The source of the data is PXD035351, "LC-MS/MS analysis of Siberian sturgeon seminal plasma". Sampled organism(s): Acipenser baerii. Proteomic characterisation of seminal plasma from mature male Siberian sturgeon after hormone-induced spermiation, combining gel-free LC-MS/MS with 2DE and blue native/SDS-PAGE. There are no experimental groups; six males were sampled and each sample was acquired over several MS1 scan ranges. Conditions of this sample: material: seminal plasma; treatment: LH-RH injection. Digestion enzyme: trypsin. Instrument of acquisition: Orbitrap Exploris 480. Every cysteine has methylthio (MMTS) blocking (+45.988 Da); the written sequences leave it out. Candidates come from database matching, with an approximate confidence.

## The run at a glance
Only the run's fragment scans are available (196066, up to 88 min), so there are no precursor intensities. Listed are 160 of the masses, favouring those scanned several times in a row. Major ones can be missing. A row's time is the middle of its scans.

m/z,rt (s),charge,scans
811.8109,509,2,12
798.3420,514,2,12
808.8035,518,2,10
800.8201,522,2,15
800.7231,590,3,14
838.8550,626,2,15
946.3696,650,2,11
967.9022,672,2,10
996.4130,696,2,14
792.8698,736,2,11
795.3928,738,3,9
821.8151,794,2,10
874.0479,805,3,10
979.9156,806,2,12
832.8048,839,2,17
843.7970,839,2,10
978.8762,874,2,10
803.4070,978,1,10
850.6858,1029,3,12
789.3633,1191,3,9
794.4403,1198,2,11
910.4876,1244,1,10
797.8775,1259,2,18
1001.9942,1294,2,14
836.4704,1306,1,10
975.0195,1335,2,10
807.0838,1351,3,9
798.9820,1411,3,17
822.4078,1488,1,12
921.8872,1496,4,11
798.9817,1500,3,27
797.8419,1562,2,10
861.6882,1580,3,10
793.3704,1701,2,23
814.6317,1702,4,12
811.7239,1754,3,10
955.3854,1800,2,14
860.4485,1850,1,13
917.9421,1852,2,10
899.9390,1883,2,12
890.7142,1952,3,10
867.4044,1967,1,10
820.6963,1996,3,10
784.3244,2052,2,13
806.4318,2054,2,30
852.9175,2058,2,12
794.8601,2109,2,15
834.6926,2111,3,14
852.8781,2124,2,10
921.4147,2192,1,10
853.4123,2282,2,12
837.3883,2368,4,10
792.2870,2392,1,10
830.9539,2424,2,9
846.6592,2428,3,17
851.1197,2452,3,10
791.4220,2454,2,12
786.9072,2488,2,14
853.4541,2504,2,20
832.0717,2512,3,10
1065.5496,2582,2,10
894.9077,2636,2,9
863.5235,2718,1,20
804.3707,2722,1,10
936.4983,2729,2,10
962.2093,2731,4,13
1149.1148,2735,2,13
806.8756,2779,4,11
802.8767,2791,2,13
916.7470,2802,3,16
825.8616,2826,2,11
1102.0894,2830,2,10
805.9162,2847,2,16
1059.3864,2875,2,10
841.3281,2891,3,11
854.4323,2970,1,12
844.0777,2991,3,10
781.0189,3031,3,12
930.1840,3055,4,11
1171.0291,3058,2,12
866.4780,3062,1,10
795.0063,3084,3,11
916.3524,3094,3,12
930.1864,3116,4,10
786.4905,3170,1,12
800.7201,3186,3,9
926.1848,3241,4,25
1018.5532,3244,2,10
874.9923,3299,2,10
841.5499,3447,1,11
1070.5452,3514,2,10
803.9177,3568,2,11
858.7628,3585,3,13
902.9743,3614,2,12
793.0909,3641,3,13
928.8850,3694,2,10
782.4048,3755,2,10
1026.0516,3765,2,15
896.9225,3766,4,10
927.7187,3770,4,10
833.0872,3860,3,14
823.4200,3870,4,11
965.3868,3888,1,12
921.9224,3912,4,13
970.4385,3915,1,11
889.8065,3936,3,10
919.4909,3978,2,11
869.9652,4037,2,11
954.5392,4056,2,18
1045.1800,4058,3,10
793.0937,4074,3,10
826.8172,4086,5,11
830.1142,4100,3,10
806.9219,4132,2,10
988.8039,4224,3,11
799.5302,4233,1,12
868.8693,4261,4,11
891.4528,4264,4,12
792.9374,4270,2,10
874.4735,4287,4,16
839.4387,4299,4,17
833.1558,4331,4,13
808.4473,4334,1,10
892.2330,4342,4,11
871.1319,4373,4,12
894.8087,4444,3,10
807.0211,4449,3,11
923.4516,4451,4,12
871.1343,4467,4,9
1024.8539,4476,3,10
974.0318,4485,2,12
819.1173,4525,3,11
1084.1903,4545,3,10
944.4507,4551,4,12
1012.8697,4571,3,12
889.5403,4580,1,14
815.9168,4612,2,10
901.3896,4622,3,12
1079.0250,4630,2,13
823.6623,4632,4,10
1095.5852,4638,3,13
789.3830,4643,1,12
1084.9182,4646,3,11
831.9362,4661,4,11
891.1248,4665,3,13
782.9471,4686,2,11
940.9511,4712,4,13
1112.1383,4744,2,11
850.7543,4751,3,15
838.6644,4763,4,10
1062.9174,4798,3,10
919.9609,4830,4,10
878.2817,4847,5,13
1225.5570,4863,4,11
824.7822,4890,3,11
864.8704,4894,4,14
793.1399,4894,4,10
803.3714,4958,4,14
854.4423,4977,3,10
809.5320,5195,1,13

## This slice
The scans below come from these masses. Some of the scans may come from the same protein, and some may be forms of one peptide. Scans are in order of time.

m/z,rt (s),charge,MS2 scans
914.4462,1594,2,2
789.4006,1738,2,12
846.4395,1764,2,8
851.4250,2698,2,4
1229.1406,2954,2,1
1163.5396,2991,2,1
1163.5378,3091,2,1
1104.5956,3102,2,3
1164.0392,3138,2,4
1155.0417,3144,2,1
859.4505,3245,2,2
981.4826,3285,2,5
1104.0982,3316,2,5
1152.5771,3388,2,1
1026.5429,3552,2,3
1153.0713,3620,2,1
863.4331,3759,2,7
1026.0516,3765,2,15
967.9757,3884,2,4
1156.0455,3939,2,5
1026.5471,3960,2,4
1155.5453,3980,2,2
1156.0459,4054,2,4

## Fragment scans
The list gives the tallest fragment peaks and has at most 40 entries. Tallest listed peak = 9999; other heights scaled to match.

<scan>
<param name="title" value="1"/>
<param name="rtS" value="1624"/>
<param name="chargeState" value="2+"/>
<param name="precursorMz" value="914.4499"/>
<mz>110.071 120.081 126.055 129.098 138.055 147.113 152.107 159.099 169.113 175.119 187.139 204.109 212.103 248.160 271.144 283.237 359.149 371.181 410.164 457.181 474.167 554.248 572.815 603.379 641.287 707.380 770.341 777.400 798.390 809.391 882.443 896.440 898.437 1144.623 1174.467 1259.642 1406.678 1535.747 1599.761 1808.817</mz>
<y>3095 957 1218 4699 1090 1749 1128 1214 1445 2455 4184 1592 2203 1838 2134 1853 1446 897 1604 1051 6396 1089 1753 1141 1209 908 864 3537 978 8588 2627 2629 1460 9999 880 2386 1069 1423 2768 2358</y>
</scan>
Match: [-17.0265]-QVPNM[+15.9949]DPSEVEKQVTK
Assignment confidence: highly likely
Source protein: Beta-Ala-His dipeptidase (EOD39_5333, A0A444UEL7, Acipenser ruthenus)
What each peak is: 1144.623 = y10 | 809.391 = y14²⁺ | 474.167 = PNM[+15.9949]D internal | 1599.761 = y14-H2O | 882.443 = prec-CH4SO²⁺ | 1259.642 = y11 | 248.160 = y2 | 572.815 = y10²⁺ | 147.113 = y1 | 603.379 = y5 | 1406.678 = y12

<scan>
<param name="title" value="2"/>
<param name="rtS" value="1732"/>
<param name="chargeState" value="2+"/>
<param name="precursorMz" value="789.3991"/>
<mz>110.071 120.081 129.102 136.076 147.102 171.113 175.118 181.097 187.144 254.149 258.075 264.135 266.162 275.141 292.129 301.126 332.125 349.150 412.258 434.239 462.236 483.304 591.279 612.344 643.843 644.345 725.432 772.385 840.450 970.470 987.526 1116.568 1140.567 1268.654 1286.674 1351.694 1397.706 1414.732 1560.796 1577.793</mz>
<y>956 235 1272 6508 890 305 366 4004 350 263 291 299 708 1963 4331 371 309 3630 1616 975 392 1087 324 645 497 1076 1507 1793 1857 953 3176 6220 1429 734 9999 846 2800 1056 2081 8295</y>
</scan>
Match: YQGIEFDLEAHKK
Assignment confidence: almost certain
Source protein: Beta-Ala-His dipeptidase (EOD39_5333, A0A444UEL7, Acipenser ruthenus)
What each peak is: 1286.674 = y11 | 1577.793 = prec | 136.076 = imm Y | 1116.568 = y9 | 292.129 = b2 | 349.150 = b3 | 987.526 = y8 | 1397.706 = y12-NH3 | 840.450 = y7 | 725.432 = y6 | 129.102 = y1-H2O | 483.304 = y4 | 1414.732 = y12 | 434.239 = a4 | 110.071 = imm H | 1268.654 = y11-H2O | 266.162 = HK internal | 612.344 = y5 | 643.843 = y11²⁺ | 462.236 = b4 | 591.279 = b5 | 332.125 = b3-NH3 | 171.113 = GI internal | 264.135 = a2 | 120.081 = imm F

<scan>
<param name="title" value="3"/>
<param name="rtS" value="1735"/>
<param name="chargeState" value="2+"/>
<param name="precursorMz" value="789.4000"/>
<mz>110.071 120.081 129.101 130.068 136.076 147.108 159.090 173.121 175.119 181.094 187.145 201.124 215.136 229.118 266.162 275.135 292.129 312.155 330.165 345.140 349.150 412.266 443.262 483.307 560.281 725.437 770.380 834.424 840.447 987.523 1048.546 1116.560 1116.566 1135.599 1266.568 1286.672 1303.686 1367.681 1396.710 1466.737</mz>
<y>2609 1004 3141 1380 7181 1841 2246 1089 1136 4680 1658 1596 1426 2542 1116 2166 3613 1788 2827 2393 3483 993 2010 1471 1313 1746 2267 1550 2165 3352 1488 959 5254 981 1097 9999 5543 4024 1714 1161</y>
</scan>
Same precursor as scan 2 and at about the same time. Shared peaks include that scan's b2, b3, y4, y6, y8, y9 and y11.
Match: YQGIEFDLEAHKK
Assignment confidence: almost certain
Source protein: Beta-Ala-His dipeptidase (EOD39_5333, A0A444UEL7, Acipenser ruthenus)
What each peak is: 1286.672 = y11 | 136.076 = imm Y | 1116.566 = y9 | 292.129 = b2 | 349.150 = b3 | 987.523 = y8 | 129.101 = y1-H2O | 110.071 = imm H | 229.118 = DL internal | 725.437 = y6 | 1396.710 = y12-H2O | 201.124 = DL-CO internal | 483.307 = y4 | 266.162 = HK internal | 120.081 = imm F | 412.266 = y3

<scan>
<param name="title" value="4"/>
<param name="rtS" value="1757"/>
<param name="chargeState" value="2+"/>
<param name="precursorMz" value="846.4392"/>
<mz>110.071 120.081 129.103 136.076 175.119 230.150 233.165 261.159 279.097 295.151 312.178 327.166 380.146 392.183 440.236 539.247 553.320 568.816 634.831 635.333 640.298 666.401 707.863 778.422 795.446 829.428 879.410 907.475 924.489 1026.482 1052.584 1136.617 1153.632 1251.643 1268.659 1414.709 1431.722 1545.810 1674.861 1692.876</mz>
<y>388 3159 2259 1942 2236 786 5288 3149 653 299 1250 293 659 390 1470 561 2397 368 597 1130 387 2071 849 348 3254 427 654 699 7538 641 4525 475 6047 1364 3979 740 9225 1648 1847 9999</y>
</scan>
Match: FLYDTKEEILQHR
Assignment confidence: almost certain
Source protein: Beta-Ala-His dipeptidase (EOD39_5333, A0A444UEL7, Acipenser ruthenus)
What each peak is: 1431.722 = y11 | 924.489 = y7 | 1153.632 = y9 | 233.165 = a2 | 1052.584 = y8 | 1268.659 = y10 | 795.446 = y6 | 120.081 = imm F | 261.159 = b2 | 553.320 = y4 | 175.119 = y1 | 666.401 = y5 | 136.076 = imm Y | 440.236 = y3 | 312.178 = y2 | 230.150 = TK internal | 380.146 = YDT internal | 279.097 = YD internal | 1026.482 = b8 | 634.831 = y10²⁺ | 539.247 = b4 | 392.183 = LYD internal | 110.071 = imm H | 640.298 = b5 | 778.422 = y6-NH3 | 295.151 = y2-NH3

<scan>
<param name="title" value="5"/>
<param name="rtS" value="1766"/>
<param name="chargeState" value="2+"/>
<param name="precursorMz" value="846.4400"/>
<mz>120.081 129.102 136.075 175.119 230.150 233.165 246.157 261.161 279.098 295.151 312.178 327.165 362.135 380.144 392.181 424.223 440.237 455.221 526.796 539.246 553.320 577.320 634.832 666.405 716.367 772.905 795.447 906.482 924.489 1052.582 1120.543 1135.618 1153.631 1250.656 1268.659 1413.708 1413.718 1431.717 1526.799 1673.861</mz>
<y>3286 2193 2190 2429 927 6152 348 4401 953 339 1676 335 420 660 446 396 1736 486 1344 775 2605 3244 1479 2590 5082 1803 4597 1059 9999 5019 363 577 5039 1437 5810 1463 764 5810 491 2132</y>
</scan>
The same precursor as scan 4 and at about the same time. The peaks in common include scan 4's y5, y6, y7, y8, y9, y10, y10²⁺ and y11.
Match: FLYDTKEEILQHR
Assignment confidence: almost certain
Source protein: Beta-Ala-His dipeptidase (EOD39_5333, A0A444UEL7, Acipenser ruthenus)
What each peak is: 924.489 = y7 | 233.165 = a2 | 1268.659 = y10 | 1431.717 = y11 | 716.367 = y11²⁺ | 1153.631 = y9 | 1052.582 = y8 | 795.447 = y6 | 261.161 = b2 | 120.081 = imm F | 577.320 = y9²⁺ | 553.320 = y4 | 666.405 = y5 | 175.119 = y1 | 136.075 = imm Y | 772.905 = y12²⁺ | 440.237 = y3 | 312.178 = y2 | 634.832 = y10²⁺ | 1413.708 = y11-H2O | 1250.656 = y10-H2O | 526.796 = y8²⁺ | 906.482 = y7-H2O | 279.098 = YD internal | 230.150 = TK internal | 539.246 = b4 | 380.144 = YDT internal | 1135.618 = y9-H2O | 1526.799 = y12-H2O | 392.181 = LYD internal | 362.135 = YDT-H2O internal | 424.223 = b3 | 295.151 = y2-NH3

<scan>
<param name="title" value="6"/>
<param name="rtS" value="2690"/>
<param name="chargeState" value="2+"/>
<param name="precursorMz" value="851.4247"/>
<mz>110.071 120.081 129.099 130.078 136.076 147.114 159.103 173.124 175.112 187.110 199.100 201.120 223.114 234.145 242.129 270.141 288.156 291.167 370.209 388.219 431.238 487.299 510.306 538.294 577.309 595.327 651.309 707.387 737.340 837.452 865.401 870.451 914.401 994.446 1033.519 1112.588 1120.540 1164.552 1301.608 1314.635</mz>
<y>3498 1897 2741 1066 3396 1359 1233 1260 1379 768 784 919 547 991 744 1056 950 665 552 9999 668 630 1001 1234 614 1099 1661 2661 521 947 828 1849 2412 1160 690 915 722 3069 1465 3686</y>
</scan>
Match: SLSIHGIEGAFSDPGSK
Assignment confidence: almost certain
Source protein: Beta-Ala-His dipeptidase (EOD39_5333, A0A444UEL7, Acipenser ruthenus)
What each peak is: 388.219 = y4 | 1314.635 = b13 | 110.071 = imm H | 1164.552 = y12 | 120.081 = imm F | 651.309 = y13²⁺ | 1301.608 = y13 | 147.114 = y1 | 538.294 = b5 | 994.446 = y10 | 595.327 = b6 | 270.141 = b3-H2O | 510.306 = a5 | 234.145 = y2 | 288.156 = b3 | 837.452 = b8 | 201.120 = b2 | 1112.588 = b11 | 865.401 = y9 | 291.167 = y3 | 577.309 = b6-H2O | 370.209 = y4-H2O | 737.340 = y7

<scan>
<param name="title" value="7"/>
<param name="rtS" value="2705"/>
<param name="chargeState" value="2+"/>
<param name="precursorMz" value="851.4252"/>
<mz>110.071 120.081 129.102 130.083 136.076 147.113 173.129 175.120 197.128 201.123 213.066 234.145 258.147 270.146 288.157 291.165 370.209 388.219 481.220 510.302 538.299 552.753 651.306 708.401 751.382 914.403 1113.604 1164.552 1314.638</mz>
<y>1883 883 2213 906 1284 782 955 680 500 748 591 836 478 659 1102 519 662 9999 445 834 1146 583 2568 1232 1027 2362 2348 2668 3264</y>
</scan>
Same precursor as scan 6 and at about the same time. Recurring here: that scan's b5, b13, y1, y2, y3, y4, y12 and y13²⁺.
Match: SLSIHGIEGAFSDPGSK
Assignment confidence: almost certain
Source protein: Beta-Ala-His dipeptidase (EOD39_5333, A0A444UEL7, Acipenser ruthenus)
What each peak is: 388.219 = y4 | 1314.638 = b13 | 1164.552 = y12 | 651.306 = y13²⁺ | 129.102 = y1-H2O | 110.071 = imm H | 708.401 = b7 | 538.299 = b5 | 288.157 = b3 | 751.382 = y15²⁺ | 173.129 = a2 | 120.081 = imm F | 234.145 = y2 | 510.302 = a5 | 147.113 = y1 | 201.123 = b2 | 370.209 = y4-H2O | 270.146 = b3-H2O | 291.165 = y3

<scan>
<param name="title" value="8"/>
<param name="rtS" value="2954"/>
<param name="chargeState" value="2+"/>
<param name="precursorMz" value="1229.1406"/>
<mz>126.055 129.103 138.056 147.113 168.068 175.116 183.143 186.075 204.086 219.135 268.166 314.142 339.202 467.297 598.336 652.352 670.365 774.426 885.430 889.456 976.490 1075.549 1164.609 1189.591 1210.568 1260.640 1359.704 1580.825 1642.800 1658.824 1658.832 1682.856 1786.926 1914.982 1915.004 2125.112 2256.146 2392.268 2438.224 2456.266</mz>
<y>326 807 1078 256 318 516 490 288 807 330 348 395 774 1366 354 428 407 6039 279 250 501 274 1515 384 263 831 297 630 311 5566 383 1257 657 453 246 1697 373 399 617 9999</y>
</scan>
Match: VTMPIGAKPW[+15.9949]VANVSDPQFVAGR picked at isotope +1
Assignment confidence: more likely than not
Competing matches: VTMPIGAKP[+15.9949]WVANVSDPQFVAGR picked at isotope +1 (less likely)
Source protein: Beta-Ala-His dipeptidase (EOD39_5333, A0A444UEL7, Acipenser ruthenus)
What each peak is for the leading candidate: 2456.266 = prec | 774.426 = y7 | 2125.112 = y20 | 467.297 = PIGAK internal | 1682.856 = b16 | 1260.640 = y12 | 339.202 = PIGA internal | 1786.926 = y16 | 175.116 = y1 | 976.490 = y9 | 1914.982 = y18 | 652.352 = b7-H2O | 670.365 = b7 | 1189.591 = y11 | 1658.832 = y15 | 2256.146 = y21 | 268.166 = PIG internal | 1359.704 = y13 | 1075.549 = y10 | 889.456 = y8

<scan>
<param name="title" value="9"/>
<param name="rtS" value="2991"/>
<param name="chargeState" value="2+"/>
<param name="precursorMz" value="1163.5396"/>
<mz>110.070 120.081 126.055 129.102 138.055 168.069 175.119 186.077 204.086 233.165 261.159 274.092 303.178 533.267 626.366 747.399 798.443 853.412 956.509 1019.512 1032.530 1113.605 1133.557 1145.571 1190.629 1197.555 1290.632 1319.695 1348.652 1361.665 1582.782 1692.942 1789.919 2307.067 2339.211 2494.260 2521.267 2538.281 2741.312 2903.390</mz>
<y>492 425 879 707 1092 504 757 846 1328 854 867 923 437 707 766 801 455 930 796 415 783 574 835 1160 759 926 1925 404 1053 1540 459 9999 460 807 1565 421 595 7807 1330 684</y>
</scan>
Match: FIIEGM[+15.9949]EEAGSNGLDTLTEQR
Assignment confidence: highly likely
Source protein: Beta-Ala-His dipeptidase (EOD39_5333, A0A444UEL7, Acipenser ruthenus)
What each peak is: 1290.632 = y12 | 1361.665 = y13 | 261.159 = b2 | 233.165 = a2 | 747.399 = y6 | 1032.530 = y9 | 175.119 = y1 | 533.267 = y4 | 303.178 = y2 | 120.081 = imm F

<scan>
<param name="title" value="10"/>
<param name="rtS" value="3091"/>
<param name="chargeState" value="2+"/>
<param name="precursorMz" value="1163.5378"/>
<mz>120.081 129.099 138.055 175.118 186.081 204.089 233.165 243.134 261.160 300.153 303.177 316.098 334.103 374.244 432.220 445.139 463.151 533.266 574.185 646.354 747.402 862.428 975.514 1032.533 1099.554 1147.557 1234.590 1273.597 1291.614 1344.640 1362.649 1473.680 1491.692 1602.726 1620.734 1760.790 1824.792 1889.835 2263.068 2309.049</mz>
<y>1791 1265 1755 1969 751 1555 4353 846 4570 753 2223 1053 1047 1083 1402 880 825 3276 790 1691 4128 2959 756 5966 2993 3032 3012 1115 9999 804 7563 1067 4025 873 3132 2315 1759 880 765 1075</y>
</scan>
Same precursor as scan 9, but 2 min later. Shared peaks include scan 9's b2, y1, y2, y4, y6 and y9.
Match: FIIEGM[+15.9949]EEAGSNGLDTLTEQR
Assignment confidence: highly likely
Source protein: Beta-Ala-His dipeptidase (EOD39_5333, A0A444UEL7, Acipenser ruthenus)
What each peak is: 1032.533 = y9 | 261.160 = b2 | 233.165 = a2 | 747.402 = y6 | 533.266 = y4 | 862.428 = y7 | 303.177 = y2 | 175.118 = y1 | 120.081 = imm F | 646.354 = y5 | 432.220 = y3 | 1273.597 = y12-NH3 | 374.244 = b3 | 1473.680 = y14-NH3 | 1602.726 = y15-NH3 | 243.134 = IE internal | 463.151 = EGM[+15.9949]E internal | 1344.640 = y13-NH3 | 975.514 = y8

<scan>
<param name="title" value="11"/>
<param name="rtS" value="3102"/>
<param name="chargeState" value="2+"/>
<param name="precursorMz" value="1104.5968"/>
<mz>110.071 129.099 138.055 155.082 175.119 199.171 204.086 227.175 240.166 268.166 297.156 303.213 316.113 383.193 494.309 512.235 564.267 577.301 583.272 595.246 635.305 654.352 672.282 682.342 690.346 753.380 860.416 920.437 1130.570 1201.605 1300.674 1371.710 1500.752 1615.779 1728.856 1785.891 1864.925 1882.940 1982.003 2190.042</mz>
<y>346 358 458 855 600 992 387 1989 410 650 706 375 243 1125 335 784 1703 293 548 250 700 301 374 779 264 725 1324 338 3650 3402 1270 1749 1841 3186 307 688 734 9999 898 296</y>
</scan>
Match: ILVPGIN[+0.9840]EAVAPLTEEEEKR
Assignment confidence: almost certain
Source protein: Beta-Ala-His dipeptidase (EOD39_5333, A0A444UEL7, Acipenser ruthenus)
What each peak is: 1882.940 = y17 | 1130.570 = y9 | 1201.605 = y10 | 1615.779 = y14 | 227.175 = b2 | 1500.752 = y13 | 1371.710 = y12 | 1300.674 = y11 | 383.193 = PGIN[+0.9840] internal | 1982.003 = y18 | 155.082 = PG internal | 512.235 = PGIN[+0.9840]E internal | 1864.925 = y17-H2O | 1785.891 = y16 | 268.166 = PGI internal | 175.119 = y1 | 583.272 = PGIN[+0.9840]EA internal | 303.213 = y2 | 920.437 = y7 | 1728.856 = y15 | 690.346 = y5 | 316.113 = N[+0.9840]EA internal

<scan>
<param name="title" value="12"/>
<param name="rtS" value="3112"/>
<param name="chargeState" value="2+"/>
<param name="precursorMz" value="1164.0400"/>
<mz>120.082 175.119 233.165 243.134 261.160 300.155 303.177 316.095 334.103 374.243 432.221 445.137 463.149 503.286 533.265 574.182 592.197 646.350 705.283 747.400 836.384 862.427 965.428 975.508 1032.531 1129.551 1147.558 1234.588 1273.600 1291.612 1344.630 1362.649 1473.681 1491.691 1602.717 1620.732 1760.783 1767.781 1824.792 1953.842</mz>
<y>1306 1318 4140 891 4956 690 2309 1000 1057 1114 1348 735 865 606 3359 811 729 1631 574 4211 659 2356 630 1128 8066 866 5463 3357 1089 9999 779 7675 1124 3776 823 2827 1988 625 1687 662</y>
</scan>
Against scan 9, the neutral mass is about 1.00 Da heavier. Recurring here: that scan's b2, y1, y2, y4, y6 and y9. Shifted by that mass: that scan's y12 to 1291.612, y13 to 1362.649.
Match: FIIEGM[+15.9949]EEAGSN[+0.9840]GLDTLTEQR
Assignment confidence: almost certain
Source protein: Beta-Ala-His dipeptidase (EOD39_5333, A0A444UEL7, Acipenser ruthenus)
What each peak is: 1291.612 = y12 | 1032.531 = y9 | 1362.649 = y13 | 1147.558 = y10 | 261.160 = b2 | 747.400 = y6 | 233.165 = a2 | 1491.691 = y14 | 533.265 = y4 | 1234.588 = y11 | 1620.732 = y15 | 862.427 = y7 | 303.177 = y2 | 1760.783 = y17-CH4SO | 1824.792 = y17 | 646.350 = y5 | 432.221 = y3 | 175.119 = y1 | 120.082 = imm F | 975.508 = y8 | 1473.681 = y14-H2O | 374.243 = b3 | 1273.600 = y12-H2O | 243.134 = IE internal | 1129.551 = y10-H2O | 463.149 = EGM[+15.9949]E internal | 1602.717 = y15-H2O | 1344.630 = y13-H2O | 300.155 = IEG internal | 1953.842 = y18 | 836.384 = b7 | 965.428 = b8 | 1767.781 = y16 | 503.286 = b4

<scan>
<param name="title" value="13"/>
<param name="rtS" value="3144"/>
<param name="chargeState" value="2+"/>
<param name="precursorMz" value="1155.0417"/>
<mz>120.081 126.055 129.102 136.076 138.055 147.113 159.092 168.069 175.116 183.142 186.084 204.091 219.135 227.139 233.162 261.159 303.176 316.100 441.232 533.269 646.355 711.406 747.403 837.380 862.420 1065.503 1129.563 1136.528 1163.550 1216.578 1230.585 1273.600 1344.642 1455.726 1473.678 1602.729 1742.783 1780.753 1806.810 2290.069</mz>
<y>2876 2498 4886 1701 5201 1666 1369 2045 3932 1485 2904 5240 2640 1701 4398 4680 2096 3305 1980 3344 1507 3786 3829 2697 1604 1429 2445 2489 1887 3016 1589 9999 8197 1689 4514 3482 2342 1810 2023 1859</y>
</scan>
Against scan 10, this peptide measures about 16.99 Da lighter. Recurring here: that scan's b2, y1, y2, y4, y5, y6 and y7.
Match: FIIEGM[+15.9949]EEAGSN[-17.0265]GLDTLTEQR
Assignment confidence: more likely than not
Source protein: Beta-Ala-His dipeptidase (EOD39_5333, A0A444UEL7, Acipenser ruthenus), if the peptide is right
What each peak is: 1273.600 = y12 | 1344.642 = y13 | 261.159 = b2 | 1473.678 = y14 | 233.162 = a2 | 175.116 = y1 | 747.403 = y6 | 1602.729 = y15 | 533.269 = y4 | 1216.578 = y11 | 120.081 = imm F | 1129.563 = y10 | 1742.783 = y17-CH4SO | 303.176 = y2 | 1806.810 = y17 | 862.420 = y7 | 646.355 = y5

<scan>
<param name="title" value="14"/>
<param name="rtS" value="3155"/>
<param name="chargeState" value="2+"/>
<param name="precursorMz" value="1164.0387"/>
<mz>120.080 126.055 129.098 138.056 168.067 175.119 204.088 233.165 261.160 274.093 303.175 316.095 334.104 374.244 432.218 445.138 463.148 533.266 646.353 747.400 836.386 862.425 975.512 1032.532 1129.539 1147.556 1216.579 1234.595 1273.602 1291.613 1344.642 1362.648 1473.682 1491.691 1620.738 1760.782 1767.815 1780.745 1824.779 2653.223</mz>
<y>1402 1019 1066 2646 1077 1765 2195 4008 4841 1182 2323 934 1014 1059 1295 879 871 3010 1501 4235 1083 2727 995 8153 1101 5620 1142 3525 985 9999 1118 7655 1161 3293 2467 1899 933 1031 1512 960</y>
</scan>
Same precursor as scan 12. Shared peaks include that scan's y9, y10, y11, y12, y13, y14, y15 and y17.
Match: FIIEGM[+15.9949]EEAGSN[+0.9840]GLDTLTEQR
Assignment confidence: almost certain
Source protein: Beta-Ala-His dipeptidase (EOD39_5333, A0A444UEL7, Acipenser ruthenus)
What each peak is: 1291.613 = y12 | 1032.532 = y9 | 1362.648 = y13 | 1147.556 = y10 | 261.160 = b2 | 747.400 = y6 | 233.165 = a2 | 1234.595 = y11 | 1491.691 = y14 | 533.266 = y4 | 862.425 = y7 | 1620.738 = y15 | 303.175 = y2 | 1760.782 = y17-CH4SO | 175.119 = y1 | 1824.779 = y17 | 646.353 = y5 | 120.080 = imm F | 432.218 = y3 | 1473.682 = y14-H2O | 1216.579 = y11-H2O | 1344.642 = y13-H2O | 1129.539 = y10-H2O | 836.386 = b7 | 374.244 = b3 | 334.104 = EGM[+15.9949] internal | 975.512 = y8 | 1273.602 = y12-H2O | 316.095 = EGM[+15.9949]-H2O internal | 463.148 = EGM[+15.9949]E internal

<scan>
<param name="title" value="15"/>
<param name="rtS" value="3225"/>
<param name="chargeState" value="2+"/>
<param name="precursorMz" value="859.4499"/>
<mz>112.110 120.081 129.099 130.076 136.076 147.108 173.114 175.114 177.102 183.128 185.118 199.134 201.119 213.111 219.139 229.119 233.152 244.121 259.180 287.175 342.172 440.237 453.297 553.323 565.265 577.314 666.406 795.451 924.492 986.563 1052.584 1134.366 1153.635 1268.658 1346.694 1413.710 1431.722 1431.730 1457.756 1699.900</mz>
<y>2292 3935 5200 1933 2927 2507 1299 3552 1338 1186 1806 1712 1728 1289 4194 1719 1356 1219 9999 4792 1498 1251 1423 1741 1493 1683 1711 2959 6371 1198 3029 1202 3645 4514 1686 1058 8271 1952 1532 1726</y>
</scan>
Against scan 5, this peptide measures about 26.02 Da heavier. Shared peaks include that scan's y5, y6, y7, y8, y9, y9²⁺, y10 and y11. Shifted by that mass: scan 5's b2 to 287.175, b4 to 565.265.
Match: [+26.0157]-FLYDTKEEILQHR
Assignment confidence: highly likely
Source protein: Beta-Ala-His dipeptidase (EOD39_5333, A0A444UEL7, Acipenser ruthenus)
What each peak is: 259.180 = a2 | 1431.722 = y11 | 924.492 = y7 | 287.175 = b2 | 1268.658 = y10 | 120.081 = imm F | 1153.635 = y9 | 1052.584 = y8 | 795.451 = y6 | 136.076 = imm Y | 553.323 = y4 | 666.406 = y5 | 577.314 = y9²⁺ | 565.265 = b4 | 440.237 = y3 | 1413.710 = y11-H2O

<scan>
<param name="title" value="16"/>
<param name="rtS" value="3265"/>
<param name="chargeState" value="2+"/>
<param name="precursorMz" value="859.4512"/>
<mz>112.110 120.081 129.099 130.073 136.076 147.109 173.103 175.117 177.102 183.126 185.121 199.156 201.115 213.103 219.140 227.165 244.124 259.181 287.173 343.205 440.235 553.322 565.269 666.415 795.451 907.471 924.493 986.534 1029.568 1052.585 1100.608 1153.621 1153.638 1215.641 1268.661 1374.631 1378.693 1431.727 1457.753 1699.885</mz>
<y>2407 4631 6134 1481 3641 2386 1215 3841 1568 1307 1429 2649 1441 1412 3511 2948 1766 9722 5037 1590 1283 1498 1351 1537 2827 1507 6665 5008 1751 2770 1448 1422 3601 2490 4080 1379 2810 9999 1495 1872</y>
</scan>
The same precursor as scan 15. Shared peaks include scan 15's y4, y5, y6, y7, y8, y9, y10 and y11.
Match: [+26.0157]-FLYDTKEEILQHR
Assignment confidence: highly likely
Source protein: Beta-Ala-His dipeptidase (EOD39_5333, A0A444UEL7, Acipenser ruthenus)
What each peak is: 1431.727 = y11 | 259.181 = a2 | 924.493 = y7 | 287.173 = b2 | 120.081 = imm F | 1268.661 = y10 | 175.117 = y1 | 136.076 = imm Y | 1153.638 = y9 | 795.451 = y6 | 1052.585 = y8 | 666.415 = y5 | 907.471 = y7-NH3 | 553.322 = y4 | 565.269 = b4 | 440.235 = y3

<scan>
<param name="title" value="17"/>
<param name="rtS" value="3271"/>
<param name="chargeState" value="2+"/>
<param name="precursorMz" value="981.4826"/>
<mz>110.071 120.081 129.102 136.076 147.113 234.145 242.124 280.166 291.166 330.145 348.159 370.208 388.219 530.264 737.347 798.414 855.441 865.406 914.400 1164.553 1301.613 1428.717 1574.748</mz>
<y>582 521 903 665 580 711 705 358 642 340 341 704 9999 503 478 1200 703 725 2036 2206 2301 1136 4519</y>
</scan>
Relative to scan 7, this peptide measures about 260.11 Da heavier. Shared peaks include that scan's y1, y2, y3, y4 and y12. Moved by the same mass: that scan's b5 to 798.414 (b7 here), b13 to 1574.748 (b15 here).
Match: YPSLSIHGIEGAFSDPGSK
Assignment confidence: almost certain
Source protein: Beta-Ala-His dipeptidase (EOD39_5333, A0A444UEL7, Acipenser ruthenus)
What each peak is: 388.219 = y4 | 1574.748 = b15 | 1301.613 = y13 | 1164.553 = y12 | 798.414 = b7 | 129.102 = y1-H2O | 865.406 = y9 | 234.145 = y2 | 370.208 = y4-H2O | 855.441 = b8 | 136.076 = imm Y | 291.166 = y3 | 110.071 = imm H | 147.113 = y1 | 120.081 = imm F | 530.264 = b5-H2O | 737.347 = y7 | 348.159 = b3 | 330.145 = b3-H2O

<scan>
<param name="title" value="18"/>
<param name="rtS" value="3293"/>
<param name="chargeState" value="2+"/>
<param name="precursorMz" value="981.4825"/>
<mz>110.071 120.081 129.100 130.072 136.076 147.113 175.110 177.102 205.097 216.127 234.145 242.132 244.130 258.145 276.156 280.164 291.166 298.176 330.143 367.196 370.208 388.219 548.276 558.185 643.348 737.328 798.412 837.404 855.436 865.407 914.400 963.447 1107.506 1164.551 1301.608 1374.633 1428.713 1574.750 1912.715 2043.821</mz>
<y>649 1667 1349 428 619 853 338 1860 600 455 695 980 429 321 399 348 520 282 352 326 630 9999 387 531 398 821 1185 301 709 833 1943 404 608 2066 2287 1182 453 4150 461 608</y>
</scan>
Same precursor as scan 17 and at about the same time. Shared peaks include scan 17's b15, y1, y2, y3, y4, y9, y12 and y13.
Match: YPSLSIHGIEGAFSDPGSK
Assignment confidence: almost certain
Source protein: Beta-Ala-His dipeptidase (EOD39_5333, A0A444UEL7, Acipenser ruthenus)
What each peak is: 388.219 = y4 | 1574.750 = b15 | 1301.608 = y13 | 1164.551 = y12 | 120.081 = imm F | 798.412 = b7 | 147.113 = y1 | 865.407 = y9 | 855.436 = b8 | 234.145 = y2 | 110.071 = imm H | 370.208 = y4-H2O | 136.076 = imm Y | 291.166 = y3 | 643.348 = b6-H2O | 548.276 = b5 | 330.143 = b3-H2O | 280.164 = PSL-H2O internal | 298.176 = PSL internal

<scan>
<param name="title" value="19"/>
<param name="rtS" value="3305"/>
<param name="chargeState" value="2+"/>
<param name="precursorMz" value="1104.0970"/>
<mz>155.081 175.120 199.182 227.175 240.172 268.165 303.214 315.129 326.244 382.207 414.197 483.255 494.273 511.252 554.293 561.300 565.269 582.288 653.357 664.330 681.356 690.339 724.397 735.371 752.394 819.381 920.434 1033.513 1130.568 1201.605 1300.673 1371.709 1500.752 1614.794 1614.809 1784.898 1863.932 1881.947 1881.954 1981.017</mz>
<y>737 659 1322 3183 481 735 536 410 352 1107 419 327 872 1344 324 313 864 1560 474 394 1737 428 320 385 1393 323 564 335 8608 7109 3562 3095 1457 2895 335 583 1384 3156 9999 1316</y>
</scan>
Against scan 11, the neutral mass is about 1.00 Da lighter. Recurring here: scan 11's y2, y5, y7, y9, y10, y11, y12 and y13. Shifted by that mass: scan 11's y14 to 1614.794, y16 to 1784.898, y17 to 1881.954, y18 to 1981.017.
Match: ILVPGINEAVAPLTEEEEKR
Assignment confidence: almost certain
Source protein: Beta-Ala-His dipeptidase (EOD39_5333, A0A444UEL7, Acipenser ruthenus)
What each peak is: 1881.954 = y17 | 1130.568 = y9 | 1201.605 = y10 | 1300.673 = y11 | 227.175 = b2 | 1371.709 = y12 | 1614.794 = y14 | 582.288 = PGINEA internal | 1500.752 = y13 | 1863.932 = y17-H2O | 511.252 = PGINE internal | 199.182 = a2 | 1981.017 = y18 | 382.207 = PGIN internal | 155.081 = PG internal | 268.165 = PGI internal | 175.120 = y1 | 1784.898 = y16 | 920.434 = y7 | 303.214 = y2 | 690.339 = y5 | 414.197 = GINE internal | 315.129 = NEA internal | 326.244 = b3 | 1033.513 = y8 | 819.381 = y6 | 561.300 = y4

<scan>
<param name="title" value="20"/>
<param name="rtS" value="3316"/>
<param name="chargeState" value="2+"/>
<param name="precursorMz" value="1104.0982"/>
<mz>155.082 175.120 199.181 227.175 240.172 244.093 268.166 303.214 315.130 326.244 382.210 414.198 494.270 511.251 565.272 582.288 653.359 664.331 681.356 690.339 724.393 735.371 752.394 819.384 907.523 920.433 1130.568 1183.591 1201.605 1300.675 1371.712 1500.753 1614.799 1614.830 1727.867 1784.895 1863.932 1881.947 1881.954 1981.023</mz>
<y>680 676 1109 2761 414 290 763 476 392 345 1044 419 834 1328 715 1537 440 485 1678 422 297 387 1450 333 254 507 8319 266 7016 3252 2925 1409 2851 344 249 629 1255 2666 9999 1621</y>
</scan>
The same precursor as scan 19 and at about the same time. Shared peaks include that scan's y10, y11, y12, y13, y14, y16, y17 and y18.
Match: ILVPGINEAVAPLTEEEEKR
Assignment confidence: almost certain
Source protein: Beta-Ala-His dipeptidase (EOD39_5333, A0A444UEL7, Acipenser ruthenus)
What each peak is: 1881.954 = y17 | 1130.568 = y9 | 1201.605 = y10 | 1300.675 = y11 | 1371.712 = y12 | 1614.799 = y14 | 227.175 = b2 | 1981.023 = y18 | 582.288 = PGINEA internal | 1500.753 = y13 | 511.251 = PGINE internal | 1863.932 = y17-H2O | 199.181 = a2 | 382.210 = PGIN internal | 268.166 = PGI internal | 155.082 = PG internal | 175.120 = y1 | 1784.895 = y16 | 920.433 = y7 | 303.214 = y2 | 690.339 = y5 | 414.198 = GINE internal | 315.130 = NEA internal | 326.244 = b3 | 819.384 = y6 | 244.093 = NE internal | 1183.591 = y10-H2O | 907.523 = b9 | 1727.867 = y15

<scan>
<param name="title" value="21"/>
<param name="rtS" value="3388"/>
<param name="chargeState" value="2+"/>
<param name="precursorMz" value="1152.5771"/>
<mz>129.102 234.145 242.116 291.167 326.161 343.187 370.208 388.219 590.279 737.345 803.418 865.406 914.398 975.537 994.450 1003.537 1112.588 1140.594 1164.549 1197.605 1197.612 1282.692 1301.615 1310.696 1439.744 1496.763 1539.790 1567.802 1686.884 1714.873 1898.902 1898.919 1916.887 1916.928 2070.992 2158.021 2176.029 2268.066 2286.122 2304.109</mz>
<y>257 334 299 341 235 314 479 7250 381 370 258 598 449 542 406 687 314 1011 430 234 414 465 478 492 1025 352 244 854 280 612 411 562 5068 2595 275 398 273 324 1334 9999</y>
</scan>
Compared with scan 17, this peptide measures about 342.19 Da heavier. Recurring here: scan 17's y2, y3, y4, y7, y9, y12 and y13. Moved by the same mass: that scan's b7 to 1140.594 (b9 here), b8 to 1197.612 (b10 here), b15 to 1916.928 (b17 here).
Match: WRYPSLSIHGIEGAFSDPGSK
Assignment confidence: almost certain
Source protein: Beta-Ala-His dipeptidase (EOD39_5333, A0A444UEL7, Acipenser ruthenus)
What each peak is: 388.219 = y4 | 1916.928 = b17 | 1439.744 = b12 | 1140.594 = b9 | 1567.802 = b14 | 1003.537 = b8 | 1714.873 = b15 | 865.406 = y9 | 1898.919 = b17-H2O | 975.537 = a8 | 1310.696 = b11 | 370.208 = y4-H2O | 1301.615 = y13 | 1164.549 = y12 | 1197.612 = b10 | 994.450 = y10 | 2158.021 = b20 | 590.279 = y6 | 737.345 = y7 | 1496.763 = b13 | 291.167 = y3 | 234.145 = y2 | 343.187 = b2 | 1686.884 = a15 | 2070.992 = b19 | 803.418 = b6 | 129.102 = y1-H2O | 326.161 = b2-NH3

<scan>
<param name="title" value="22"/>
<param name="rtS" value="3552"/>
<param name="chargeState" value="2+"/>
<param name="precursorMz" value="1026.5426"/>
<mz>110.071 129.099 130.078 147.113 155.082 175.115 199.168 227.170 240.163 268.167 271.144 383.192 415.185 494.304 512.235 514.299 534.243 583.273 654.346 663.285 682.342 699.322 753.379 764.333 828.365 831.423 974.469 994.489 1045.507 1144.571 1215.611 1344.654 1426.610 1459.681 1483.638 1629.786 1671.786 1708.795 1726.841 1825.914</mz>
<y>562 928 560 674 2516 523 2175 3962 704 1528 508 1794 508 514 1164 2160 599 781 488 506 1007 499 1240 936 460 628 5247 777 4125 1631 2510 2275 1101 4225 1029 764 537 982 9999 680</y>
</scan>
Against scan 11, the neutral mass is about 156.11 Da lighter. Shifted by that mass: scan 11's y5 to 534.243 (y4 here), y7 to 764.333 (y6 here), y9 to 974.469 (y8 here), y10 to 1045.507 (y9 here), y11 to 1144.571 (y10 here).
Match: ILVPGIN[+0.9840]EAVAPLTEEEEK
Assignment confidence: almost certain
Source protein: Beta-Ala-His dipeptidase (EOD39_5333, A0A444UEL7, Acipenser ruthenus)
What each peak is: 1726.841 = y16 | 974.469 = y8 | 1459.681 = y13 | 1045.507 = y9 | 155.082 = PG internal | 1215.611 = y11 | 1344.654 = y12 | 383.192 = PGIN[+0.9840] internal | 1144.571 = y10 | 268.167 = PGI internal | 512.235 = PGIN[+0.9840]E internal | 764.333 = y6 | 583.273 = PGIN[+0.9840]EA internal | 1629.786 = y15 | 1825.914 = y17 | 147.113 = y1 | 534.243 = y4 | 415.185 = GIN[+0.9840]E internal | 663.285 = y5 | 699.322 = PLTEEE internal

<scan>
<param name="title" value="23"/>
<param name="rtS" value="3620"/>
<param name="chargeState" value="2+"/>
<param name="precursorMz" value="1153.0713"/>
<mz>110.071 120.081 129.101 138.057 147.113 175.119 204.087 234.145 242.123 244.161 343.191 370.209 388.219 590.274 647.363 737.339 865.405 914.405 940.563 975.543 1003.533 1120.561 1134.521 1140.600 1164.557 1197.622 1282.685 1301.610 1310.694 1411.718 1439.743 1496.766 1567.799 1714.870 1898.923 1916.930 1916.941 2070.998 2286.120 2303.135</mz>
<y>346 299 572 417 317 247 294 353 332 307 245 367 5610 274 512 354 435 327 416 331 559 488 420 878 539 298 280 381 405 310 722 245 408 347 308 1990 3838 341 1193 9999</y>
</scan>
Match: WRYPSLSIHGIEGAFSDPGSK picked at isotope +1
Assignment confidence: almost certain
Source protein: Beta-Ala-His dipeptidase (EOD39_5333, A0A444UEL7, Acipenser ruthenus)
What each peak is: 388.219 = y4 | 1916.930 = b17 | 1140.600 = b9 | 1439.743 = b12 | 129.101 = y1-H2O | 1003.533 = b8 | 1164.557 = y12 | 865.405 = y9 | 1567.799 = b14 | 1310.694 = b11 | 1301.610 = y13 | 370.209 = y4-H2O | 737.339 = y7 | 234.145 = y2 | 1714.870 = b15 | 110.071 = imm H | 2070.998 = b19 | 975.543 = a8 | 147.113 = y1 | 1898.923 = b17-H2O | 120.081 = imm F | 1197.622 = b10 | 590.274 = y6 | 343.191 = b2 | 1496.766 = b13

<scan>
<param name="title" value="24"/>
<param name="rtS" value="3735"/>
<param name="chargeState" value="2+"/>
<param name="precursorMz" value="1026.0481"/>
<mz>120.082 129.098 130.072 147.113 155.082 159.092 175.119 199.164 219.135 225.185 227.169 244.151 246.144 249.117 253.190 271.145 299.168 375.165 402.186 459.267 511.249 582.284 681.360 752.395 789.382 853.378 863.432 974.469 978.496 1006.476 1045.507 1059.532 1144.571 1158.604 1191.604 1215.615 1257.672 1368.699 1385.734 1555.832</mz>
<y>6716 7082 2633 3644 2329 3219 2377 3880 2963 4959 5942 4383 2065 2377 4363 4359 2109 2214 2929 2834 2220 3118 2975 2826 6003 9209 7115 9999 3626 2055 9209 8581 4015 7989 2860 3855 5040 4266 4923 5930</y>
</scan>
Compared with scan 22, this peptide measures about 0.99 Da lighter. Recurring here: scan 22's y1, y8, y9, y10 and y11.
Match: ILVPGINEAVAPLTEEEEK
Assignment confidence: highly likely
Source protein: Beta-Ala-His dipeptidase (EOD39_5333, A0A444UEL7, Acipenser ruthenus)
What each peak is: 974.469 = y8 | 1045.507 = y9 | 863.432 = y16²⁺ | 1144.571 = y10 | 1215.615 = y11 | 147.113 = y1 | 511.249 = PGINE internal

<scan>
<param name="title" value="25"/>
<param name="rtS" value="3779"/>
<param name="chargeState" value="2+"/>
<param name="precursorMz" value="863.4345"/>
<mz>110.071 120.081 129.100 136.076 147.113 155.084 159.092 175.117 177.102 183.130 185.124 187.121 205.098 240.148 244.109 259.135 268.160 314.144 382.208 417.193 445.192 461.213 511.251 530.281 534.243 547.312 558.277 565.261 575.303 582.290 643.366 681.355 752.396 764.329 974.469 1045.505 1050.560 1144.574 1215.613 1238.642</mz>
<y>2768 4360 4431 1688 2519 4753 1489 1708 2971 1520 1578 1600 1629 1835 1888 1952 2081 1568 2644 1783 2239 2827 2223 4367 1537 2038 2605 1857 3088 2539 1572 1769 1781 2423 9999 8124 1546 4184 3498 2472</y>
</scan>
Relative to scan 24, this peptide measures about 325.23 Da lighter. Shared peaks include scan 24's y1, y8, y9, y10 and y11.
Match: PGINEAVAPLTEEEEK
Assignment confidence: almost certain
Source protein: Beta-Ala-His dipeptidase (EOD39_5333, A0A444UEL7, Acipenser ruthenus)
What each peak is: 974.469 = y8 | 1045.505 = y9 | 155.084 = b2 | 1144.574 = y10 | 1215.613 = y11 | 382.208 = b4 | 582.290 = b6 | 147.113 = y1 | 764.329 = y6 | 511.251 = b5 | 565.261 = b6-NH3 | 752.396 = b8 | 681.355 = b7 | 534.243 = y4

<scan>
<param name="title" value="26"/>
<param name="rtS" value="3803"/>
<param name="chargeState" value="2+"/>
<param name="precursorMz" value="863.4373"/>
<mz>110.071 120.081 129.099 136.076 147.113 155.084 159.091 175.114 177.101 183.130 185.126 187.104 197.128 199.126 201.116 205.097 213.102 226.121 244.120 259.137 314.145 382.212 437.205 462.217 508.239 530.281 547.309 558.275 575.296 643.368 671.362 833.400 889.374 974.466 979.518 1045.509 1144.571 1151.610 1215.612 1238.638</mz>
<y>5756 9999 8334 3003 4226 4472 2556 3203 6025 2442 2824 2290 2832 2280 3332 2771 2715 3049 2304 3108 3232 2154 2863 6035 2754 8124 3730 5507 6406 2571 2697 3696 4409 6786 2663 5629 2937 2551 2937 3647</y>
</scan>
Same precursor as scan 25 and at about the same time. The peaks in common include that scan's b2, b4, y1, y8, y9, y10 and y11.
Match: PGINEAVAPLTEEEEK
Assignment confidence: highly likely
Source protein: Beta-Ala-His dipeptidase (EOD39_5333, A0A444UEL7, Acipenser ruthenus)
What each peak is: 974.466 = y8 | 1045.509 = y9 | 155.084 = b2 | 147.113 = y1 | 1144.571 = y10 | 1215.612 = y11 | 382.212 = b4

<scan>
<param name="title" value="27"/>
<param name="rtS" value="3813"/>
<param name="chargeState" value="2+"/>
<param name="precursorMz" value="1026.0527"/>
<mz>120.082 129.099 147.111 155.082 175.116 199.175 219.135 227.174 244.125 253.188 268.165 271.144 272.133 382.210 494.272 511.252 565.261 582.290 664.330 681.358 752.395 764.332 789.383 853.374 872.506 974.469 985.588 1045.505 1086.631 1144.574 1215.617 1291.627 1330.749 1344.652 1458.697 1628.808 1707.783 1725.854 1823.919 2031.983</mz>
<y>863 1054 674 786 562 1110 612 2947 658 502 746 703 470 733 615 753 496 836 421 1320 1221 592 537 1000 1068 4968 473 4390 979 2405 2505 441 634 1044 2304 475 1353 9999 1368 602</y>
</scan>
The same precursor as scan 24. The peaks in common include that scan's y1, y8, y9, y10 and y11.
Match: ILVPGINEAVAPLTEEEEK
Assignment confidence: almost certain
Source protein: Beta-Ala-His dipeptidase (EOD39_5333, A0A444UEL7, Acipenser ruthenus)
What each peak is: 1725.854 = y16 | 974.469 = y8 | 1045.505 = y9 | 227.174 = b2 | 1215.617 = y11 | 1144.574 = y10 | 1458.697 = y13 | 1344.652 = y12 | 582.290 = PGINEA internal | 155.082 = PG internal | 511.252 = PGINE internal | 268.165 = PGI internal | 382.210 = PGIN internal | 147.111 = y1 | 764.332 = y6 | 1628.808 = y15

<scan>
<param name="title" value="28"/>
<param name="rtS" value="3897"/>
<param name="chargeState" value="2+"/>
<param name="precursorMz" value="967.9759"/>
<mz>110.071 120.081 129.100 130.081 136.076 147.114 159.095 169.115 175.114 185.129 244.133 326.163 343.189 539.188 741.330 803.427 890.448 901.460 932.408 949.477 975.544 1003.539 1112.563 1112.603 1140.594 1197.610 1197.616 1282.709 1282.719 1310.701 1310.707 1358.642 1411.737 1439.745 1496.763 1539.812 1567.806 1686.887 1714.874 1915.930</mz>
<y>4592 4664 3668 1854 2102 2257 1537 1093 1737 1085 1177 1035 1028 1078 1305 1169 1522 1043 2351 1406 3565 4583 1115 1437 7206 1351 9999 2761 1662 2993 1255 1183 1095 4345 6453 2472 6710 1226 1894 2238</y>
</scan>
Against scan 21, this peptide measures about 369.20 Da lighter. The peaks in common include that scan's b8, b9, b10, b11, b12, b13, b14 and b15. Moved by the same mass: scan 21's y13 to 932.408 (y9 here).
Match: WRYPSLSIHGIEGAFSD
Assignment confidence: almost certain
Source protein: Beta-Ala-His dipeptidase (EOD39_5333, A0A444UEL7, Acipenser ruthenus)
What each peak is: 1197.616 = b10 | 1140.594 = b9 | 1567.806 = b14 | 1496.763 = b13 | 120.081 = imm F | 110.071 = imm H | 1003.539 = b8 | 1439.745 = b12 | 975.544 = a8 | 1310.701 = b11 | 1282.709 = a11 | 1539.812 = a14 | 932.408 = y9 | 136.076 = imm Y | 1714.874 = b15 | 159.095 = imm W | 890.448 = b7 | 1112.603 = a9 | 1686.887 = a15 | 803.427 = b6 | 901.460 = b16²⁺ | 326.163 = b2-NH3 | 343.189 = b2

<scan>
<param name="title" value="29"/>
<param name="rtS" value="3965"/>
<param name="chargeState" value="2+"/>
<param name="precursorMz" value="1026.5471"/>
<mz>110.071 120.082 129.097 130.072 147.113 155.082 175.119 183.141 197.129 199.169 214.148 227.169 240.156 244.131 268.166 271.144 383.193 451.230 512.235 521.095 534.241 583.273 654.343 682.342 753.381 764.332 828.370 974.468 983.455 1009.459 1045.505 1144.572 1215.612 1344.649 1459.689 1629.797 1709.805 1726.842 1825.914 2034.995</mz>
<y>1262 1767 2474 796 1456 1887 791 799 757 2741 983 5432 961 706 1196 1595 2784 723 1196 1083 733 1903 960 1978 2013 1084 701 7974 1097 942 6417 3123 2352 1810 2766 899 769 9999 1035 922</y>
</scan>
Same precursor as scan 22, but 7 min later. Shared peaks include scan 22's y9, y10, y11, y12, y13, y15, y16 and y17.
Match: ILVPGIN[+0.9840]EAVAPLTEEEEK
Assignment confidence: almost certain
Source protein: Beta-Ala-His dipeptidase (EOD39_5333, A0A444UEL7, Acipenser ruthenus)
What each peak is: 1726.842 = y16 | 974.468 = y8 | 1045.505 = y9 | 1144.572 = y10 | 383.193 = PGIN[+0.9840] internal | 1459.689 = y13 | 1215.612 = y11 | 583.273 = PGIN[+0.9840]EA internal | 155.082 = PG internal | 1344.649 = y12 | 147.113 = y1 | 268.166 = PGI internal | 512.235 = PGIN[+0.9840]E internal | 764.332 = y6 | 1825.914 = y17 | 1629.797 = y15 | 1709.805 = y16-NH3 | 197.129 = VP internal | 534.241 = y4

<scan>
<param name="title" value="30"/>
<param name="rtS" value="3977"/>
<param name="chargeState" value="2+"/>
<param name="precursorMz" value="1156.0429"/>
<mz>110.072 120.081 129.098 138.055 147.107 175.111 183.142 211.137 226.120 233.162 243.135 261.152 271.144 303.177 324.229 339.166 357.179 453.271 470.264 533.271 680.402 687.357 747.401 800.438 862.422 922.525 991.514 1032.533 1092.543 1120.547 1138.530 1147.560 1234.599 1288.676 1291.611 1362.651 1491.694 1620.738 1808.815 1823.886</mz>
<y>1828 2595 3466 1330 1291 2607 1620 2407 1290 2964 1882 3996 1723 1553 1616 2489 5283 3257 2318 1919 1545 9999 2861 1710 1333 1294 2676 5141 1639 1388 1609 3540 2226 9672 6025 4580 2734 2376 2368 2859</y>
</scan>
Against scan 14, this peptide measures about 15.99 Da lighter. Recurring here: that scan's y7, y9, y10, y11, y12, y13, y14 and y15. Shifted by that mass: that scan's y17 to 1808.815.
Match: FIIEGMEEAGSN[+0.9840]GLDTLTEQR
Assignment confidence: almost certain
Source protein: Beta-Ala-His dipeptidase (EOD39_5333, A0A444UEL7, Acipenser ruthenus)
What each peak is: 1291.611 = y12 | 1032.533 = y9 | 1362.651 = y13 | 1147.560 = y10 | 233.162 = a2 | 747.401 = y6 | 1491.694 = y14 | 120.081 = imm F | 1620.738 = y15 | 1808.815 = y17 | 1234.599 = y11 | 533.271 = y4 | 303.177 = y2 | 862.422 = y7

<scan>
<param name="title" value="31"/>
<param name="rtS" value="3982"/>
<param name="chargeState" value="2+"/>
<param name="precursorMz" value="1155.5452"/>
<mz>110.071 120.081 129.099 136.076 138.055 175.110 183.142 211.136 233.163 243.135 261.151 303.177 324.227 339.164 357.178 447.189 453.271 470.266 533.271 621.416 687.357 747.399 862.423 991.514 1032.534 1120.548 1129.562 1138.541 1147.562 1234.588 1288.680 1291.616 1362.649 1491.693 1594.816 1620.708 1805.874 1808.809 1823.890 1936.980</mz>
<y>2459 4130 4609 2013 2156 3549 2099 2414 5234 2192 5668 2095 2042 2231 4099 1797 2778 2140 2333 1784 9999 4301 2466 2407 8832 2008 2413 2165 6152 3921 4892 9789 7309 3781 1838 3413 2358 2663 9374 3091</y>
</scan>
Relative to scan 30, this peptide measures about 1.00 Da lighter. Shared peaks include that scan's y2, y4, y6, y7 and y9.
Match: FIIEGMEEAGSNGLDTLTEQR
Assignment confidence: highly likely
Source protein: Beta-Ala-His dipeptidase (EOD39_5333, A0A444UEL7, Acipenser ruthenus)
What each peak is: 1032.534 = y9 | 233.163 = a2 | 747.399 = y6 | 120.081 = imm F | 862.423 = y7 | 1129.562 = y10-NH3 | 533.271 = y4 | 303.177 = y2

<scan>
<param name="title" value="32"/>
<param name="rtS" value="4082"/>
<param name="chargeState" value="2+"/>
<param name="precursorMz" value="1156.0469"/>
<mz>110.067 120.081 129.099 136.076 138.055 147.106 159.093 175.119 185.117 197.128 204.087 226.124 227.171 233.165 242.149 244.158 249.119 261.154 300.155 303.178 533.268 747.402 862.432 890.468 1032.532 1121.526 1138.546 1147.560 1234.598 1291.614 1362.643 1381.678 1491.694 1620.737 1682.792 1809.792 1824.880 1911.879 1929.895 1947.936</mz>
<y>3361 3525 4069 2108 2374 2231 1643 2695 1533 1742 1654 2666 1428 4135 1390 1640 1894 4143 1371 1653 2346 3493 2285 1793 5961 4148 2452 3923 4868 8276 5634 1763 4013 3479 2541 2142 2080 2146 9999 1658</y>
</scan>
Same precursor as scan 30, but 2 min later. The peaks in common include scan 30's y7, y9, y10, y11, y12, y13, y14 and y15.
Match: FIIEGMEEAGSN[+0.9840]GLDTLTEQR
Assignment confidence: almost certain
Source protein: Beta-Ala-His dipeptidase (EOD39_5333, A0A444UEL7, Acipenser ruthenus)
What each peak is: 1291.614 = y12 | 1032.532 = y9 | 1362.643 = y13 | 1234.598 = y11 | 233.165 = a2 | 1491.694 = y14 | 1147.560 = y10 | 120.081 = imm F | 747.402 = y6 | 1620.737 = y15 | 175.119 = y1 | 533.268 = y4 | 862.432 = y7 | 303.178 = y2 | 300.155 = IEG internal

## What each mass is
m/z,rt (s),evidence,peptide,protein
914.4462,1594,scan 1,[-17.0265]-QVPNM[+15.9949]DPSEVEKQVTK,Beta-Ala-His dipeptidase (A0A444UEL7)
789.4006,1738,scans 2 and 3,YQGIEFDLEAHKK,Beta-Ala-His dipeptidase (A0A444UEL7)
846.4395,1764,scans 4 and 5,FLYDTKEEILQHR,Beta-Ala-His dipeptidase (A0A444UEL7)
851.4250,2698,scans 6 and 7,SLSIHGIEGAFSDPGSK,Beta-Ala-His dipeptidase (A0A444UEL7)
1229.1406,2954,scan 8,VTMPIGAKPW[+15.9949]VANVSDPQFVAGR picked at isotope +1 (site uncertain),Beta-Ala-His dipeptidase (A0A444UEL7)
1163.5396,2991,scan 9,FIIEGM[+15.9949]EEAGSNGLDTLTEQR,Beta-Ala-His dipeptidase (A0A444UEL7)
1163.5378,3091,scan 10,FIIEGM[+15.9949]EEAGSNGLDTLTEQR,Beta-Ala-His dipeptidase (A0A444UEL7)
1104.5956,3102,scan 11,ILVPGIN[+0.9840]EAVAPLTEEEEKR,Beta-Ala-His dipeptidase (A0A444UEL7)
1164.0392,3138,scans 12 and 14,FIIEGM[+15.9949]EEAGSN[+0.9840]GLDTLTEQR,Beta-Ala-His dipeptidase (A0A444UEL7)
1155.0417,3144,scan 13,FIIEGM[+15.9949]EEAGSN[-17.0265]GLDTLTEQR (uncertain),"Beta-Ala-His dipeptidase (A0A444UEL7), if the peptide is right"
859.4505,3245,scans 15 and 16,[+26.0157]-FLYDTKEEILQHR,Beta-Ala-His dipeptidase (A0A444UEL7)
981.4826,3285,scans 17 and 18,YPSLSIHGIEGAFSDPGSK,Beta-Ala-His dipeptidase (A0A444UEL7)
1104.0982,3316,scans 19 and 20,ILVPGINEAVAPLTEEEEKR,Beta-Ala-His dipeptidase (A0A444UEL7)
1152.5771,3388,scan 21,WRYPSLSIHGIEGAFSDPGSK,Beta-Ala-His dipeptidase (A0A444UEL7)
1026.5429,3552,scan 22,ILVPGIN[+0.9840]EAVAPLTEEEEK,Beta-Ala-His dipeptidase (A0A444UEL7)
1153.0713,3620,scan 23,WRYPSLSIHGIEGAFSDPGSK picked at isotope +1,Beta-Ala-His dipeptidase (A0A444UEL7)
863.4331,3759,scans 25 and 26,PGINEAVAPLTEEEEK,Beta-Ala-His dipeptidase (A0A444UEL7)
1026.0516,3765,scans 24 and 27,ILVPGINEAVAPLTEEEEK,Beta-Ala-His dipeptidase (A0A444UEL7)
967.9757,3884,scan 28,WRYPSLSIHGIEGAFSD,Beta-Ala-His dipeptidase (A0A444UEL7)
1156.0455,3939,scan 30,FIIEGMEEAGSN[+0.9840]GLDTLTEQR,Beta-Ala-His dipeptidase (A0A444UEL7)
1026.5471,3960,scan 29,ILVPGIN[+0.9840]EAVAPLTEEEEK,Beta-Ala-His dipeptidase (A0A444UEL7)
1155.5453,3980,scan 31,FIIEGMEEAGSNGLDTLTEQR,Beta-Ala-His dipeptidase (A0A444UEL7)
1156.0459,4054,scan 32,FIIEGMEEAGSN[+0.9840]GLDTLTEQR,Beta-Ala-His dipeptidase (A0A444UEL7)

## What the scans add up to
- Scans 1, 2, 3, 4, 5, 6, 7, 8, 9, 10, 11, 12, 14, 15, 16, 17, 18, 19, 20, 21, 22, 23, 24, 25, 26, 27, 28, 29, 30, 31 and 32: 12 peptides of Beta-Ala-His dipeptidase (EOD39_5333, A0A444UEL7, Acipenser ruthenus). These scans cover residues 168-188, 259-291, 298-331, 346-361 and 378-400 of its 478 residues. Scan 13 may belong here too.